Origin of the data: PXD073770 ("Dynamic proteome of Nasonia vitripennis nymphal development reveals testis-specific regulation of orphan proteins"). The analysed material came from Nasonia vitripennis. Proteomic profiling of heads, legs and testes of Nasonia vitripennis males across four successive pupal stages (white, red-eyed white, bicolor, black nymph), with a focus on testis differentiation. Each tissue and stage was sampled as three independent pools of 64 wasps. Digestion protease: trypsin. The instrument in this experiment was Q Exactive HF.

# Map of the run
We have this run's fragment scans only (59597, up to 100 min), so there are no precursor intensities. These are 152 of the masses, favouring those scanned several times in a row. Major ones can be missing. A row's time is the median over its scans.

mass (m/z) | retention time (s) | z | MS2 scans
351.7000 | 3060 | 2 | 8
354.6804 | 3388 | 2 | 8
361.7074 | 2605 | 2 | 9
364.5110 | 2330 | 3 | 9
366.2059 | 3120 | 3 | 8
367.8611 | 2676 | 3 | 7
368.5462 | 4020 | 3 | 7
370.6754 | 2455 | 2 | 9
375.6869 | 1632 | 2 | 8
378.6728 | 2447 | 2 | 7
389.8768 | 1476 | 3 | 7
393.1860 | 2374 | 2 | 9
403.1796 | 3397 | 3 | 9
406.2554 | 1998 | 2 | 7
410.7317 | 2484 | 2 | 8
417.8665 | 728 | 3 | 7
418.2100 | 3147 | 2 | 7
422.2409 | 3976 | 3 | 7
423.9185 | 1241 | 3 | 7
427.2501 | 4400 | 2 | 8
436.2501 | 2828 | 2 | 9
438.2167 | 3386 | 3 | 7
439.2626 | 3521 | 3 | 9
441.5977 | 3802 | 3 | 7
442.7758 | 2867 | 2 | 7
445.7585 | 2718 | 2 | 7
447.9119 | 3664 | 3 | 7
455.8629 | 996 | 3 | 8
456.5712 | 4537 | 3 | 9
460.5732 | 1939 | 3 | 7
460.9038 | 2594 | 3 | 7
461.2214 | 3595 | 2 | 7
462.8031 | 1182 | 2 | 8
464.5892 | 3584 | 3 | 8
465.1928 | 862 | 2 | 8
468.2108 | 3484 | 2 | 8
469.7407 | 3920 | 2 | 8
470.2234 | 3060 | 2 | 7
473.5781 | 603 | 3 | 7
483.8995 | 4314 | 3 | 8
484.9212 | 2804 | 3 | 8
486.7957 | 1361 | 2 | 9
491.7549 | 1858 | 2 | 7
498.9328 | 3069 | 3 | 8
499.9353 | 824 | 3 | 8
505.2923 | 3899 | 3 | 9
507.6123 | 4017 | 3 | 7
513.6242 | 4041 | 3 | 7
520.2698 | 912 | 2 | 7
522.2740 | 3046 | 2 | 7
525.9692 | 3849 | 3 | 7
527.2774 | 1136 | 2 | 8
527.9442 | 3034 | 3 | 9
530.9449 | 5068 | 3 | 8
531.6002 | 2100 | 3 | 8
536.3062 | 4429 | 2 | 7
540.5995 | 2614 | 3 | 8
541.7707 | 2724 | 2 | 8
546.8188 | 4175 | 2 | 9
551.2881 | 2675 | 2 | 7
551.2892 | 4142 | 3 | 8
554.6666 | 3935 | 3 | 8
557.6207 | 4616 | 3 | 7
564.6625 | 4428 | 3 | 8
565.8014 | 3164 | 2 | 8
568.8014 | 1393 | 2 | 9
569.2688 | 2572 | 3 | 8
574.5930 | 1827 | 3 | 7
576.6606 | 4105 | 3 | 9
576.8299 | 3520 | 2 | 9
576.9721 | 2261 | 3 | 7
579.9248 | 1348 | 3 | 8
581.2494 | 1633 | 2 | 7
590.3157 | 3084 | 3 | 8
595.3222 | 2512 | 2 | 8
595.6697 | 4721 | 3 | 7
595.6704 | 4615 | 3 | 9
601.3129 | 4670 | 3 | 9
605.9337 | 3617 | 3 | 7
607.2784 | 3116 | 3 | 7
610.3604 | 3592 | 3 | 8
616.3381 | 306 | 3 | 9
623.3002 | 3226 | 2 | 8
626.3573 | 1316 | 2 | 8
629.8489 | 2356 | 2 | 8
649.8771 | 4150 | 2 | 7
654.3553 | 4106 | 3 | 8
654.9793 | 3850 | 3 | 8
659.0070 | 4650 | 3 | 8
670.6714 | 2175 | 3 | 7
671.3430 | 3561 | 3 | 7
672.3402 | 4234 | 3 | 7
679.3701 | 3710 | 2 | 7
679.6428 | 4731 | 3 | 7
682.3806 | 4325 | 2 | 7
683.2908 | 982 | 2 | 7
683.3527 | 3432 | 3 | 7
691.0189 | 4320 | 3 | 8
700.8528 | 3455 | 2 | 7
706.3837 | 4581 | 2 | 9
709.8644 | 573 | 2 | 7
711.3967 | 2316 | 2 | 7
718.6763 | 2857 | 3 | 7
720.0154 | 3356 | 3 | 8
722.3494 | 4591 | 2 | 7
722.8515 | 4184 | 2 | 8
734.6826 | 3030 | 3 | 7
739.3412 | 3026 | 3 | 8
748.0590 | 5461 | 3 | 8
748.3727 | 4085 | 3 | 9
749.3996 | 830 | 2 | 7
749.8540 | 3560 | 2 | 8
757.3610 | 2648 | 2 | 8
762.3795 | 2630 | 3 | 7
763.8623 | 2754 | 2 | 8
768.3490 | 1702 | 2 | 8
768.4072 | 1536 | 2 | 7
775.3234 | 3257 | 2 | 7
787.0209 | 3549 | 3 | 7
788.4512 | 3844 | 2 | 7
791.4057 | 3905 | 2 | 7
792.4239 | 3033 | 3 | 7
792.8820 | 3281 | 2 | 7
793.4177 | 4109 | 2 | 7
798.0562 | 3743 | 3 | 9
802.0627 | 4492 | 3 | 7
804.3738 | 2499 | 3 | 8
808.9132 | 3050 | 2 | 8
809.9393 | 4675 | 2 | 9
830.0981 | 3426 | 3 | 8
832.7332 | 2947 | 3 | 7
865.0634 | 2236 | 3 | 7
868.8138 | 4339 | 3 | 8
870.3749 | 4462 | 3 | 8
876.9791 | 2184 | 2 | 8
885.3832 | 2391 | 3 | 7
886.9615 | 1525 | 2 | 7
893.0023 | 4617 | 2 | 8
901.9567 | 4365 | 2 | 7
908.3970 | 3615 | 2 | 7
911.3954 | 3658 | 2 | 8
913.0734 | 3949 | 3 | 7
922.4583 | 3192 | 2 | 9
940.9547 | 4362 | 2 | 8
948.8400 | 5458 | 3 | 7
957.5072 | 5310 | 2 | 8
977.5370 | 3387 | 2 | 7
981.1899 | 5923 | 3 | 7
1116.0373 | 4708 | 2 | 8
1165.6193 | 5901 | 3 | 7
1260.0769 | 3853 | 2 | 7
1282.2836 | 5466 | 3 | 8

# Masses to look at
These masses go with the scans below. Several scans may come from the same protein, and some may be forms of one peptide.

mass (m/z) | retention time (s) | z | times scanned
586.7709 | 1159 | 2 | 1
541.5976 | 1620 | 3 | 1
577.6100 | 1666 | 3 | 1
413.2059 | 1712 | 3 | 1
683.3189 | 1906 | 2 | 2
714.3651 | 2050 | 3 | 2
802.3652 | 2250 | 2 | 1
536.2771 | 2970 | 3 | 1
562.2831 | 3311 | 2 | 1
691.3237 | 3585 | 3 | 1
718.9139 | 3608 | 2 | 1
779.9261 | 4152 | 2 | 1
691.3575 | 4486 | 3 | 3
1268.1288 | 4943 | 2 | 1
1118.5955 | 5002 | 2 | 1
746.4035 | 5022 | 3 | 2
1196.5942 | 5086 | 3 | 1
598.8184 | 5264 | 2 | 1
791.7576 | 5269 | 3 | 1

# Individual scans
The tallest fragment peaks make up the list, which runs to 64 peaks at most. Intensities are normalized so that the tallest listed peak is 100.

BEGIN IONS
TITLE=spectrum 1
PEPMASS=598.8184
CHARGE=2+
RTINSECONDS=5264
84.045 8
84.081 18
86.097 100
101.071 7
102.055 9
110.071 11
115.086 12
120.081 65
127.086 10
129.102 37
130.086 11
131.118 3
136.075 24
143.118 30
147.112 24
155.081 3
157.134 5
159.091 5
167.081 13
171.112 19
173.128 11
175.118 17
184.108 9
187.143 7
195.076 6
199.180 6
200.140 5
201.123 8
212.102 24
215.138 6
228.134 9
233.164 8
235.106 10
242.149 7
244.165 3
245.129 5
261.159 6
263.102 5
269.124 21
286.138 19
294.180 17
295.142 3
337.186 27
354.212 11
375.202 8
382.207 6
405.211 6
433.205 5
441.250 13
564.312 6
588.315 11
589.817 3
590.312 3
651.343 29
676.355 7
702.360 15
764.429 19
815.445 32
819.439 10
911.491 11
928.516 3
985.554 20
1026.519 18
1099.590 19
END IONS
Peaks accounted for:
84.045: Imm-E-H2O
86.097: Imm-L/I
102.055: Imm-E
120.081: Imm-F
143.118: a2
171.112: b2
175.118: y1
286.138: b3
405.211: a4
433.205: b4
564.312: y4
589.817: p-H2O++
651.343: y5
764.429: y6
911.491: y7
1026.519: y8
Best candidate: GLDFISEFLR [high, 99%]
Source protein: Glycolipid transfer protein domain-containing protein (100678115, A0A7M7GEG9)

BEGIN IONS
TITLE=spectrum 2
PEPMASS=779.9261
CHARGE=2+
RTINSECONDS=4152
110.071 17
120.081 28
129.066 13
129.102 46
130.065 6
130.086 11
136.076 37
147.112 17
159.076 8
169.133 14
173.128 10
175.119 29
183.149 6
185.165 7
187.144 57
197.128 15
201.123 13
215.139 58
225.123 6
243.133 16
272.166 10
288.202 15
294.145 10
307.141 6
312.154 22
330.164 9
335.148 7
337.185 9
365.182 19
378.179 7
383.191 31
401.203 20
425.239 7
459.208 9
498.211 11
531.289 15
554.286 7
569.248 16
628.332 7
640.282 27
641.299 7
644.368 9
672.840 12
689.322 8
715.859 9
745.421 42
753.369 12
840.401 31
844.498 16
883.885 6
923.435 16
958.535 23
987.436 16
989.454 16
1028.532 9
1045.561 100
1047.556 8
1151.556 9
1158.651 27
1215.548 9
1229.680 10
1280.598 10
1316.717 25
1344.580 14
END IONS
Peaks accounted for:
159.076: SA internal
173.128: IS-CO internal
175.119: y1
201.123: IS internal
215.139: a2
225.123: b2-H2O
243.133: b2
288.202: y2
312.154: b3-H2O
330.164: b3
383.191: b4-H2O
401.203: b4
531.289: y4
644.368: y5
745.421: y6
844.498: y7
958.535: y8
1028.532: y9-NH3
1045.561: y9
1158.651: y10
1229.680: y11
1316.717: y12
Best candidate: EISAISNVTINELR [high, 99%]
Source protein: Fork-head domain-containing protein (A0A7M7T6Q7)

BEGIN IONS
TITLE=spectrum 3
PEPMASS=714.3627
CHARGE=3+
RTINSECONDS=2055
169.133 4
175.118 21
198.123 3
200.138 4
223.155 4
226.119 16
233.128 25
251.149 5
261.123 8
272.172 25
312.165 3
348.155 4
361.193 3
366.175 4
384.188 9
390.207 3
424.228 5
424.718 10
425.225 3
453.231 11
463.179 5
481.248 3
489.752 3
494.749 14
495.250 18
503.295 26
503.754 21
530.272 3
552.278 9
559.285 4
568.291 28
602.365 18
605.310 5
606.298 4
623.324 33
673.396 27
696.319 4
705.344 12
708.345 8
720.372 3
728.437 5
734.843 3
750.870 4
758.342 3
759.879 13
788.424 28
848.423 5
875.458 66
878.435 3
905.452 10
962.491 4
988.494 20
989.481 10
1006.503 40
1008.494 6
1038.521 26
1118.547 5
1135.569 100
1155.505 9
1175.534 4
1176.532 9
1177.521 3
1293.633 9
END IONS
Peaks accounted for: no assignments
Best candidate: unknown

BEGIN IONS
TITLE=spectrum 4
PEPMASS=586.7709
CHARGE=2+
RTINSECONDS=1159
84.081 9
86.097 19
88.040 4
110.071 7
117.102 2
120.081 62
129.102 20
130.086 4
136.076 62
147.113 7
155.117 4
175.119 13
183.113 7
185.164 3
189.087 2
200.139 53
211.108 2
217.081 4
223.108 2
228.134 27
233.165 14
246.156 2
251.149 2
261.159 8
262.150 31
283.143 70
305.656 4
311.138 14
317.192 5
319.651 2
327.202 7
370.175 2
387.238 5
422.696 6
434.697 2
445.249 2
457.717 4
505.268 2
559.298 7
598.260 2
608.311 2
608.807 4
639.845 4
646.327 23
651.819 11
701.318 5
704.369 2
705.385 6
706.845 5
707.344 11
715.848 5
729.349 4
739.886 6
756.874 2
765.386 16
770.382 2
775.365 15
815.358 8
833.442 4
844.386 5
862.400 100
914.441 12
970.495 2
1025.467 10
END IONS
Peaks accounted for:
120.081: Imm-F
136.076: Imm-Y
175.119: y1
189.087: SE-CO internal
217.081: SE internal
246.156: y2
283.143: a2
311.138: b2
317.192: y3
370.175: a3
422.696: y8-H2O++
445.249: y4
559.298: y5
646.327: y6
775.365: y7
844.386: y8-H2O
862.400: y8
1025.467: y9
Best candidate: FYSESNQAAR [high, 99%]
Source protein: Glutathione synthetase (100119189, A0A7M7QND2)

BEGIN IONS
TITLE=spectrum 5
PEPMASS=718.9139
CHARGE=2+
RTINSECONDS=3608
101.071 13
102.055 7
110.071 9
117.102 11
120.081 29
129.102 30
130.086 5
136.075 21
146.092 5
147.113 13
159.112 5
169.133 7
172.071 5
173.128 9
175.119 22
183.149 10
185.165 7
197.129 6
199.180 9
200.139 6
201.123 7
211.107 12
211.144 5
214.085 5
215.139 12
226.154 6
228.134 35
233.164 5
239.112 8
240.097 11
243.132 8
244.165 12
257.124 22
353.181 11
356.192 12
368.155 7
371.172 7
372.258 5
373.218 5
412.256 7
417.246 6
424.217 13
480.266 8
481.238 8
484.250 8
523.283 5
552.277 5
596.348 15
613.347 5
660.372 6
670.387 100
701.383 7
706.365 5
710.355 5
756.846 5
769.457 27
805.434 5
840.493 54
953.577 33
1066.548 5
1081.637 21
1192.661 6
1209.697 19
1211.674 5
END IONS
Peaks accounted for:
101.071: Imm-Q
102.055: Imm-E
169.133: VP-CO internal
175.119: y1
197.129: VP internal
200.139: a2
211.107: b2-NH3
215.139: LE-CO internal
228.134: b2
243.132: LE internal
257.124: QQ internal
356.192: b3
412.256: QLAV internal
417.246: y3
484.250: b4
596.348: y11-H2O++
660.372: y12-H2O++
670.387: y6
769.457: y7
840.493: y8
953.577: y9
1081.637: y10
1192.661: y11-NH3
1209.697: y11
Best candidate: VQQQLAVPGVLER [high, 99%]
Source protein: Glutathione synthetase (100119189, A0A7M7QND2)

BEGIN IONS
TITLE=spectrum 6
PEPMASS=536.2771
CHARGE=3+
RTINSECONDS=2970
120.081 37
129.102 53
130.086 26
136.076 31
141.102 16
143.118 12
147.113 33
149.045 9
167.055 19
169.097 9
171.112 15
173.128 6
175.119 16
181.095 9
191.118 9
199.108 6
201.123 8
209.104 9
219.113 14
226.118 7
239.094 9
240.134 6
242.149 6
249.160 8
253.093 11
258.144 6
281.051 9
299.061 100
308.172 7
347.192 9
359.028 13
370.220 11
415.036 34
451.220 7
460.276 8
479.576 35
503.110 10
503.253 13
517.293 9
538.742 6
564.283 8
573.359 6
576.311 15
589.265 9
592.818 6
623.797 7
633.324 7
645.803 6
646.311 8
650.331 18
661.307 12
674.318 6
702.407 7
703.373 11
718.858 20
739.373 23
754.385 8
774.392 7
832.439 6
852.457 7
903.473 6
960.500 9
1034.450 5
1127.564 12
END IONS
Peaks accounted for:
120.081: Imm-F
129.102: y1-H2O
130.086: y1-NH3
136.076: Imm-Y
143.118: a2
147.113: y1
171.112: b2
308.172: b3
479.576: y11+++
503.253: y12+++
592.818: y9++
623.797: b10++
650.331: y10++
674.318: b11++
718.858: y11++
754.385: y12++
Best candidate: VAHDYEFLRDTLK [high, 99%]
Source protein: Glutathione synthetase (100119189, A0A7M7QND2)

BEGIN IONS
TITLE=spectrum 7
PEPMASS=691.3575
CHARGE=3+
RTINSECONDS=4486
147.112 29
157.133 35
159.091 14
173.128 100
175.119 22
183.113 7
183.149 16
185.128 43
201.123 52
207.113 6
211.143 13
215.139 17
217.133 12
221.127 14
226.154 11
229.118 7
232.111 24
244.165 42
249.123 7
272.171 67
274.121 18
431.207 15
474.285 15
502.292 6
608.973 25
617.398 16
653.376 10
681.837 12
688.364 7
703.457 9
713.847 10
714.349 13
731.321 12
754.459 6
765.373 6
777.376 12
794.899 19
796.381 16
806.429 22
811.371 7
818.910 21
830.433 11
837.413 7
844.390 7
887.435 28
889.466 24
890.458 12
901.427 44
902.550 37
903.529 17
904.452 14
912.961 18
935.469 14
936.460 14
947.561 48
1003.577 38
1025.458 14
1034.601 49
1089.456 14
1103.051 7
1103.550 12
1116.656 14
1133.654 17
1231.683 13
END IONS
Peaks accounted for:
173.128: a2
175.119: y1
183.113: b2-H2O
201.123: b2
474.285: y8++
703.457: y6
947.561: y8
1034.601: y9
1116.656: y10-NH3
1133.654: y10
Best candidate: VTTDC[Carbamidomethyl]VN[Deamidated]FVSPFSLTVKR selected as M+1 [low, 50%] or VTTDC[Carbamidomethyl]VNFVSPFSLTVKR selected as M+2 [very low, 30%]
Deamidation and a 13C precursor both add about 1 Da.
Source protein: type I protein arginine methyltransferase (100122160, A0A7M7QAJ3), if the peptide is right

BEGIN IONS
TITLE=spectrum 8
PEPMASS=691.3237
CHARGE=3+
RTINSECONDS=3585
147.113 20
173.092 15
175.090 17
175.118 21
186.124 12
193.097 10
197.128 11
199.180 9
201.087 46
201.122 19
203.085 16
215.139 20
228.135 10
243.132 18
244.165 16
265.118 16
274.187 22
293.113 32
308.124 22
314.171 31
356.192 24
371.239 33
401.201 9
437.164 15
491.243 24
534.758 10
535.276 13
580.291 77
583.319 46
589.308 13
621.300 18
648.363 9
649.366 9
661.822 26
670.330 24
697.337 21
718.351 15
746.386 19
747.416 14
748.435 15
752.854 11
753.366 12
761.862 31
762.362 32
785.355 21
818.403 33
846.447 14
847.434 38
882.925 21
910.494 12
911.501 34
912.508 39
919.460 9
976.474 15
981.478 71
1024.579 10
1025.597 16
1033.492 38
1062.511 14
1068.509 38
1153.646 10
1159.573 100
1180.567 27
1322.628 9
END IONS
Peaks accounted for:
175.118: y1
274.187: y2
308.124: b3
314.171: LEA internal
437.164: b4
580.291: y9++
589.308: y4
661.822: y10++
697.337: y11++
718.351: y5
752.854: y12-H2O++
761.862: y12++
762.362: y12++ isotope
818.403: y13++
846.447: y6
882.925: y14++
1062.511: y8
1159.573: y9
1322.628: y10
Best candidate: SGYELEAYPSEKEWEVR [high, 99%]
Source protein: Glutathione synthetase (100119189, A0A7M7QND2)
Looks chimeric with: AMFGETYPDPVR [z=2] - b2 203.085, y3 371.239, y5 583.319, y6 746.386, y7 847.434, y8 976.474, y9 1033.492, y10 1180.567

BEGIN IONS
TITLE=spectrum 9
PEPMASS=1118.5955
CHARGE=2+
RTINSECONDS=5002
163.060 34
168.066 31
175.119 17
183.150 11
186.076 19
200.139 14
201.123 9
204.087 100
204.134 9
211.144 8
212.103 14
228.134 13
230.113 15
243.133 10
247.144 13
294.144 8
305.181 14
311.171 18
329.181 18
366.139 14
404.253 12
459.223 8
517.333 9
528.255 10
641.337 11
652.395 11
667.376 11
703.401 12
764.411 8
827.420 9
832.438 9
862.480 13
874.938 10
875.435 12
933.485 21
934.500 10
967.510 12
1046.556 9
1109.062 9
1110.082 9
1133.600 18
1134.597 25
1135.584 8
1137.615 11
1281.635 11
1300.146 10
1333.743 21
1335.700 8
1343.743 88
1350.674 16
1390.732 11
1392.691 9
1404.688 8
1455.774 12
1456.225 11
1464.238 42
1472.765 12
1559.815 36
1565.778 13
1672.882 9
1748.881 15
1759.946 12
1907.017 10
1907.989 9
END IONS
Peaks accounted for:
204.134: y2
212.103: b2-H2O
230.113: b2
305.181: y3
311.171: b3-H2O
329.181: b3
404.253: y4
459.223: b4-NH3
517.333: y5
703.401: y7
832.438: y8
933.485: y9
1046.556: y10
1133.600: y11
1134.597: y11 isotope
1343.743: y13
1455.774: y14-NH3
1472.765: y14
1559.815: y15
1672.882: y16
1759.946: y17
1907.017: y18
Best candidate: QTVFSLSEPISITEGEIVTGK selected as M+1 [high, 99%]
Source protein: type I protein arginine methyltransferase (100122160, A0A7M7QAJ3)

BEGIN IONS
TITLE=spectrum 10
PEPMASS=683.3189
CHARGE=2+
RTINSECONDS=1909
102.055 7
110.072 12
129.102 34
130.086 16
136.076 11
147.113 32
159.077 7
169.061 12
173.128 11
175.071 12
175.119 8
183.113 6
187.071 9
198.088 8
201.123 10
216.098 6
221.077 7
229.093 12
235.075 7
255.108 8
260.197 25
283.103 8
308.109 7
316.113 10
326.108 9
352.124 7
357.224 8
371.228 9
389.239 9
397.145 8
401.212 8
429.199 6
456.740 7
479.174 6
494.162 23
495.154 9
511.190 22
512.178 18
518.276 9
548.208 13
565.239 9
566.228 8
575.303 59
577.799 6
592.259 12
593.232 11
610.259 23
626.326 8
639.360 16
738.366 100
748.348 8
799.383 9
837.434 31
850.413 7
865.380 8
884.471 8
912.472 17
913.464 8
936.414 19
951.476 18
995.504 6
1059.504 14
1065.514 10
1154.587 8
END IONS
Peaks accounted for:
102.055: a1
129.102: y1-H2O
130.086: y1-NH3
136.076: Imm-Y
147.113: y1
159.077: a2
169.061: b2-H2O
187.071: b2
216.098: a3
229.093: NN internal
260.197: y2
283.103: b4-H2O
316.113: GEE internal
371.228: y3-H2O
389.239: y3
397.145: b5-H2O
429.199: GEEI internal
479.174: YGEE internal
511.190: b6-H2O
512.178: b6-NH3
518.276: y4
575.303: y5
610.259: b7-H2O
738.366: y6
837.434: y7
951.476: y8
1065.514: y9
Best candidate: EGGGNNVYGEEIK [high, 99%]
Source protein: Glutathione synthetase (100119189, A0A7M7QND2)
Looks chimeric with: SLRGPQC[Carbamidomethyl]LM[Oxidation]SSD [z=2] - b2 201.123, y2 221.077, y3 308.109, b3 357.224, b6 639.360, b7 799.383, b8 912.472, b9 1059.504

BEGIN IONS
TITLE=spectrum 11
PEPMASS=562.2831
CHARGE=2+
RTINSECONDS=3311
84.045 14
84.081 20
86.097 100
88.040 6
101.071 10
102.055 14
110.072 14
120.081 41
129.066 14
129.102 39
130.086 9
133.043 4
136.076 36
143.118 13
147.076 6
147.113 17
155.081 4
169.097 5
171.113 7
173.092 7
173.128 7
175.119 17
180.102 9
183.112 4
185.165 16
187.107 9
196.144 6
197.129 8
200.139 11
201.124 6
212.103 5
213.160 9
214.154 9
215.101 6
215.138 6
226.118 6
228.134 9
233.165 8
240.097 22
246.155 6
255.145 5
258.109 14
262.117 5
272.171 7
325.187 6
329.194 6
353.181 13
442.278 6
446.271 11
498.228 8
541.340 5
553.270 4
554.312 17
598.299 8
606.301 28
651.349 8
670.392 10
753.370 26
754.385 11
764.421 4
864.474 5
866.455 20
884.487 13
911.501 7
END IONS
Peaks accounted for:
84.045: Imm-E-H2O
86.097: Imm-L/I
101.071: Imm-Q
102.055: a1
120.081: Imm-F
133.043: Imm-C(cam)
175.119: y1
240.097: b2-H2O
246.155: y2
258.109: b2
353.181: b3-H2O
446.271: y4
553.270: p-H2O++
606.301: y5
753.370: y6
866.455: y7
Best candidate: EQLFC[Carbamidomethyl]SLAR [high, 99%]
Source protein: Fork-head domain-containing protein (A0A7M7T6Q7)

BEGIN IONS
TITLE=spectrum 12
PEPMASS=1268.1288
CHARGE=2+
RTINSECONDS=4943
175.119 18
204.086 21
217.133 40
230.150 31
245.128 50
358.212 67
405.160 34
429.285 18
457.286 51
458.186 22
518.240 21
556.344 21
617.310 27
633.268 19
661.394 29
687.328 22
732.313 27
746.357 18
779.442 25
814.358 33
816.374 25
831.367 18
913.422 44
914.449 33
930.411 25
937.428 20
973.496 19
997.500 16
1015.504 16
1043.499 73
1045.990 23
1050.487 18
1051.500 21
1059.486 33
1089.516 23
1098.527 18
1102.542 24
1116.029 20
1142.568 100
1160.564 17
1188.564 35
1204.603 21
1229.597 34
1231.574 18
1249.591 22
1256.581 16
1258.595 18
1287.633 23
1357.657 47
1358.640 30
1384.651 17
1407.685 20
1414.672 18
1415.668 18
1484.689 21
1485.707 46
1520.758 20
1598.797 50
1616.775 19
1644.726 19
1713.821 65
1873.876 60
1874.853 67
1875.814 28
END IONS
Peaks accounted for:
230.150: b2
358.212: PFL internal
405.160: C[Carbamidomethyl]PF internal
458.186: PSSAD internal
518.240: C[Carbamidomethyl]PFL internal
556.344: PFLVV internal
661.394: y6
687.328: b7
816.374: b8
930.411: b10
937.428: b20++
1015.504: a11
1043.499: b11
1050.487: b22-H2O++
1059.486: b22++
1102.542: y10-H2O
1116.029: b23++
1142.568: b12
1229.597: b13
1287.633: y13-H2O
1357.657: b15
1414.672: b16
1415.668: b16 isotope
1485.707: b17
1598.797: b18
1713.821: b19
1873.876: b20
Best candidate: TKPSSADEGGIVSGAGALDC[Carbamidomethyl]PFLVVS selected as M+1 [high, 99%]
Source protein: Glutathione synthetase (100119189, A0A7M7QND2)

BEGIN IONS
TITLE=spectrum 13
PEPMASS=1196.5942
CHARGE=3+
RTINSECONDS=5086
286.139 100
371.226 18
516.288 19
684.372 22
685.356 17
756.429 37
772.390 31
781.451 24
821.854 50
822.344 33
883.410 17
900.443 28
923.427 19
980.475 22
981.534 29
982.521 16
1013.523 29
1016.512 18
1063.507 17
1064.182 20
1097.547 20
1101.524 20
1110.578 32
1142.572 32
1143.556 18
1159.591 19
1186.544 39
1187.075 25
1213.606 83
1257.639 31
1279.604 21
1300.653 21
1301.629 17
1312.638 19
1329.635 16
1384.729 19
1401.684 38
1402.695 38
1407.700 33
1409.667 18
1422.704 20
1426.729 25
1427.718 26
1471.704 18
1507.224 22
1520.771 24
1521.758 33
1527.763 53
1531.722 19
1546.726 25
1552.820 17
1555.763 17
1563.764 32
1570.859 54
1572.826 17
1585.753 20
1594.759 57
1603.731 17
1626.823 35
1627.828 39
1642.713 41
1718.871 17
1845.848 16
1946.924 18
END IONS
Peaks accounted for:
684.372: b6
685.356: y5
772.390: y6
883.410: y7-NH3
900.443: y7
923.427: b16++
981.534: b9
1013.523: y8
1110.578: b10
1142.572: y9
1213.606: y10
1257.639: b11
1402.695: y24++
1409.667: y12-NH3
1426.729: y12
1507.224: y26-NH3++
1527.763: y13
1531.722: b13
1585.753: b14-NH3
1626.823: y14
1627.828: y14 isotope
1845.848: b16
Best candidate: AEVVREPSIEFC[Carbamidomethyl]NAQDIVTNVAEIQSFDLYK selected as M+3 [high, 98%]
Source protein: type I protein arginine methyltransferase (100122160, A0A7M7QAJ3)

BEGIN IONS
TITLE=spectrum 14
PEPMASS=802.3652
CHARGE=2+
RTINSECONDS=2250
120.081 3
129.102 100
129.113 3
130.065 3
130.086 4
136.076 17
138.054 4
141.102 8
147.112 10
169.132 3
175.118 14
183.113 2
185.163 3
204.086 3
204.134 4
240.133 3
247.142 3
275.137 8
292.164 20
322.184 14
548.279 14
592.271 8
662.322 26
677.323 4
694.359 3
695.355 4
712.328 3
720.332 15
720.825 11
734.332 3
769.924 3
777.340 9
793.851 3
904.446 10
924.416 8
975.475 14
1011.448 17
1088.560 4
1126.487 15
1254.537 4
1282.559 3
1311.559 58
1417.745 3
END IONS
Peaks accounted for:
120.081: Imm-F
129.113: Imm-R
136.076: Imm-Y
175.118: y1
275.137: b2-NH3
292.164: b2
322.184: y2
548.279: y4
592.271: b5
662.322: y5
720.332: y12++
777.340: y6
924.416: y7
1011.448: y8
1126.487: y9
1254.537: y10
1311.559: y11
Best candidate: YKGQDSFDNPEFR selected as M+1 [high, 99%]
Source protein: Fork-head domain-containing protein (A0A7M7T6Q7)

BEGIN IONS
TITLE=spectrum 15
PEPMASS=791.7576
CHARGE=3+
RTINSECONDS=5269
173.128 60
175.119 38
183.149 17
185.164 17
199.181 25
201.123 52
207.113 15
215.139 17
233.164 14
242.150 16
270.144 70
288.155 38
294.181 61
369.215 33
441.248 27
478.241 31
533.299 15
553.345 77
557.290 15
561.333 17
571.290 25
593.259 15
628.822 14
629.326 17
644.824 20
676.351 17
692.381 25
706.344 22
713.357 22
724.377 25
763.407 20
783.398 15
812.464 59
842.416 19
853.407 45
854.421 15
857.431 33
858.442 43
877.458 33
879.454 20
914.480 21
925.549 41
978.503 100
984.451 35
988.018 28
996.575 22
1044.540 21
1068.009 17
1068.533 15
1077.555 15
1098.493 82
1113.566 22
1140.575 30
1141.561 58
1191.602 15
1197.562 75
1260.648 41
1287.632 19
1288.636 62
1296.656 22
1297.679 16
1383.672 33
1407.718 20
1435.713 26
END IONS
Peaks accounted for:
173.128: a2
175.119: y1
201.123: b2
270.144: SSL-H2O internal
288.155: SSL internal
561.333: y5
644.824: y12-H2O++
692.381: y6
763.407: y7
812.464: b7
877.458: y8
925.549: b8
978.503: y9
996.575: b9
1077.555: y10
1191.602: y11
1288.636: y12-H2O
Best candidate: SLRNDLLIAADNVTNAMSSLVR [high, 99%]
Source protein: ZZ-type domain-containing protein (A0A7M7QE60)

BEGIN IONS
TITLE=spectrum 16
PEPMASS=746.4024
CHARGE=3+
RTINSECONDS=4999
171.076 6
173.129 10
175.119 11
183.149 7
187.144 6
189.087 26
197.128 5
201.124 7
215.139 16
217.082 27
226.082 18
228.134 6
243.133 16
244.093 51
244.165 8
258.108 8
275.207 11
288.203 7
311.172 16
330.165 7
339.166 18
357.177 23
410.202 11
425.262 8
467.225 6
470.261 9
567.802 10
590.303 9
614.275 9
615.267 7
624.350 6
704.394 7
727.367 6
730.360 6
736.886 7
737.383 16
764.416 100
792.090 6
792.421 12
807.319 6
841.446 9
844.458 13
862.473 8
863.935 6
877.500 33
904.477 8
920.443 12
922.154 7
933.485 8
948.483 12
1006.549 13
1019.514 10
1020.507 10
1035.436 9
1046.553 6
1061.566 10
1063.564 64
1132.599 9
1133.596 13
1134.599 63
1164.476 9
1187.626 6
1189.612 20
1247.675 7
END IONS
Peaks accounted for:
311.172: b3-H2O
736.886: y14++
737.383: y14++ isotope
933.485: y9
1046.553: y10
1133.596: y11
1134.599: y11 isotope
1189.612: b11
Best candidate: QTVFSLSEPISITEGEIVTGK selected as M+2 [low, 45%] or KLQNSGYEVIFLGFGLPEPK selected as M+1 [very low, 10%]
The fragments do not clearly separate these candidates.
Source protein: type I protein arginine methyltransferase (100122160, A0A7M7QAJ3), if the peptide is right

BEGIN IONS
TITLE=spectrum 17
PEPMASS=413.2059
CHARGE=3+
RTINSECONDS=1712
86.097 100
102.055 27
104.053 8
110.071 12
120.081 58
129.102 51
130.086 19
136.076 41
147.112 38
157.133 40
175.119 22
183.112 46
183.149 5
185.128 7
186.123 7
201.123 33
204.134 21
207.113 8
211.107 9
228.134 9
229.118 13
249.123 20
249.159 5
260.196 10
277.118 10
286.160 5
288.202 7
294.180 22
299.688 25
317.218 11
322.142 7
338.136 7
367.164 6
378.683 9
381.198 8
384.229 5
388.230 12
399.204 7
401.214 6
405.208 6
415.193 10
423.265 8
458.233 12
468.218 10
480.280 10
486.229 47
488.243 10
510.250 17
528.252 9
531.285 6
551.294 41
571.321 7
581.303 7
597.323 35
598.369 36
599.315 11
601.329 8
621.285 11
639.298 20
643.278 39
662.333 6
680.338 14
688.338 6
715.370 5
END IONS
Peaks accounted for:
86.097: Imm-L/I
102.055: a1
120.081: Imm-F
129.102: y1-H2O
130.086: y1-NH3
147.112: y1
294.180: y2
405.208: y3-H2O
415.193: b3
458.233: a4
468.218: b4-H2O
486.229: b4
510.250: y4
571.321: a5
581.303: b5-H2O
599.315: b5
621.285: y5-H2O
639.298: y5
Best candidate: EREAIESEFK [fairly high, 95%]
Source protein: Fork-head domain-containing protein (A0A7M7T6Q7)

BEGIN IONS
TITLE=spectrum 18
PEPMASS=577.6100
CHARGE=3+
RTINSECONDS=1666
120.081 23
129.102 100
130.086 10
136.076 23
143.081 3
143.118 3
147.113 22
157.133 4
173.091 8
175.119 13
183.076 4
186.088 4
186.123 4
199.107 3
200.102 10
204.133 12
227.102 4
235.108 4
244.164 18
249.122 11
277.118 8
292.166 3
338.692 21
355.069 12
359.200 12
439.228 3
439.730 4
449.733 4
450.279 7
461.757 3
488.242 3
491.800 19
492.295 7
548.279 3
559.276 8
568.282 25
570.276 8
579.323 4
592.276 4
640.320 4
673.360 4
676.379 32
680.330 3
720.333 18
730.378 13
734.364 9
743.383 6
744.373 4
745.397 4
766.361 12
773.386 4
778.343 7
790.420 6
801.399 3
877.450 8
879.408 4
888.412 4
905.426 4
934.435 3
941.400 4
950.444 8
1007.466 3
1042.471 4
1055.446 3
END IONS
Peaks accounted for:
120.081: Imm-F
129.102: y1-H2O
130.086: y1-NH3
136.076: Imm-Y
147.113: y1
292.166: b2
338.692: y5++
450.279: y3
570.276: y9++
579.323: y4
592.276: b5
676.379: y5
720.333: y12++
773.386: y6-NH3
790.420: y6
888.412: y7-NH3
941.400: b8
1055.446: b9
Best candidate: YKGQDSFDNPEFRK [high, 99%]
Source protein: Fork-head domain-containing protein (A0A7M7T6Q7)

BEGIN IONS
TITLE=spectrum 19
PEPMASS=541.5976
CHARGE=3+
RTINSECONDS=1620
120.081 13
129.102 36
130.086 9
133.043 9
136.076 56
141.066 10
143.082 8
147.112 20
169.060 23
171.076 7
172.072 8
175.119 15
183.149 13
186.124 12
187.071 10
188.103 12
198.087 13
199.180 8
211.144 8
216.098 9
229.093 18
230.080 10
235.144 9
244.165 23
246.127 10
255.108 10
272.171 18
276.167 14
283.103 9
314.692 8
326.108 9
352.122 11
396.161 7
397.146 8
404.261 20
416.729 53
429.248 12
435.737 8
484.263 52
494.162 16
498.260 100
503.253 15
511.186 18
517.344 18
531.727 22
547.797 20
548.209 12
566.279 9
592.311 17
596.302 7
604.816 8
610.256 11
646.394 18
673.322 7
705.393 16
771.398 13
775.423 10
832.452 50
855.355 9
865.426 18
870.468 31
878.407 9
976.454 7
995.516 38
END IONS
Compared with scan 10, the neutral mass is about 257.15 Da heavier. Shared peaks include that scan's b2. Shifted by that mass: scan 10's y1 to 404.261 (y3 here), y2 to 517.344 (y4 here), y3 to 646.394 (y5 here), y4 to 775.423 (y6 here), y5 to 832.452 (y7 here).
Peaks accounted for:
136.076: Imm-Y
169.060: b2-H2O
172.072: GN internal
175.119: y1
187.071: b2
216.098: a3
229.093: NN internal
276.167: y2
283.103: b4-H2O
314.692: y5-H2O++
397.146: b5-H2O
404.261: y3
416.729: y7++
498.260: y8++
511.186: b6-H2O
517.344: y4
547.797: y9++
596.302: y10-NH3++
604.816: y10++
610.256: b7-H2O
646.394: y5
775.423: y6
832.452: y7
995.516: y8
Best candidate: EGGGNNVYGEEIKTR [high, 99%]
Source protein: Glutathione synthetase (100119189, A0A7M7QND2)

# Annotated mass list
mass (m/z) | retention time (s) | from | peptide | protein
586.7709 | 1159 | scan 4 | FYSESNQAAR | Glutathione synthetase (A0A7M7QND2)
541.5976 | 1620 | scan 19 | EGGGNNVYGEEIKTR | Glutathione synthetase (A0A7M7QND2)
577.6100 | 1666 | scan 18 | YKGQDSFDNPEFRK | Fork-head domain-containing protein (A0A7M7T6Q7)
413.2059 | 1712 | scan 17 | EREAIESEFK | Fork-head domain-containing protein (A0A7M7T6Q7)
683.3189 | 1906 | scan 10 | EGGGNNVYGEEIK | Glutathione synthetase (A0A7M7QND2)
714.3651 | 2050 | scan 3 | unassigned | -
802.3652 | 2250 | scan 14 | YKGQDSFDNPEFR selected as M+1 | Fork-head domain-containing protein (A0A7M7T6Q7)
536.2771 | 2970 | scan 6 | VAHDYEFLRDTLK | Glutathione synthetase (A0A7M7QND2)
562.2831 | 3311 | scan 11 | EQLFC[Carbamidomethyl]SLAR | Fork-head domain-containing protein (A0A7M7T6Q7)
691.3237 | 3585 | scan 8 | SGYELEAYPSEKEWEVR | Glutathione synthetase (A0A7M7QND2)
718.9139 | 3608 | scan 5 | VQQQLAVPGVLER | Glutathione synthetase (A0A7M7QND2)
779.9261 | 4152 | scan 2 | EISAISNVTINELR | Fork-head domain-containing protein (A0A7M7T6Q7)
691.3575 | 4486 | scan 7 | VTTDC[Carbamidomethyl]VN[Deamidated]FVSPFSLTVKR selected as M+1 (only a guess) | type I protein arginine methyltransferase (A0A7M7QAJ3), if the peptide is right
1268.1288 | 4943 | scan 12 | TKPSSADEGGIVSGAGALDC[Carbamidomethyl]PFLVVS selected as M+1 | Glutathione synthetase (A0A7M7QND2)
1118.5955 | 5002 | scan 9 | QTVFSLSEPISITEGEIVTGK selected as M+1 | type I protein arginine methyltransferase (A0A7M7QAJ3)
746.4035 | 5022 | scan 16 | QTVFSLSEPISITEGEIVTGK selected as M+2 (only a guess) | type I protein arginine methyltransferase (A0A7M7QAJ3), if the peptide is right
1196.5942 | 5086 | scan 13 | AEVVREPSIEFC[Carbamidomethyl]NAQDIVTNVAEIQSFDLYK selected as M+3 | type I protein arginine methyltransferase (A0A7M7QAJ3)
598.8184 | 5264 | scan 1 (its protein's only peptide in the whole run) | GLDFISEFLR | Glycolipid transfer protein domain-containing protein (A0A7M7GEG9) (rests on one peptide)
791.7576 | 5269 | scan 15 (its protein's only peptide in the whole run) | SLRNDLLIAADNVTNAMSSLVR | ZZ-type domain-containing protein (A0A7M7QE60) (rests on one peptide)

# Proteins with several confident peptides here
- Scans 2, 11, 14, 17 and 18: 5 peptides of Fork-head domain-containing protein (A0A7M7T6Q7). These scans cover residues 971-980, 991-999, 1078-1091 and 1721-1734 of its 1820 residues.
- Scans 4, 5, 6, 8, 10, 12 and 19: 7 peptides of Glutathione synthetase (100119189, A0A7M7QND2). These scans cover residues 82-94, 271-287, 311-333, 371-385 and 455-480 of its 480 residues.
- Scans 9 and 13: 2 peptides of type I protein arginine methyltransferase (100122160, A0A7M7QAJ3). These scans cover residues 394-424 and 478-498 of its 527 residues. Scans 7 and 16 may belong here too.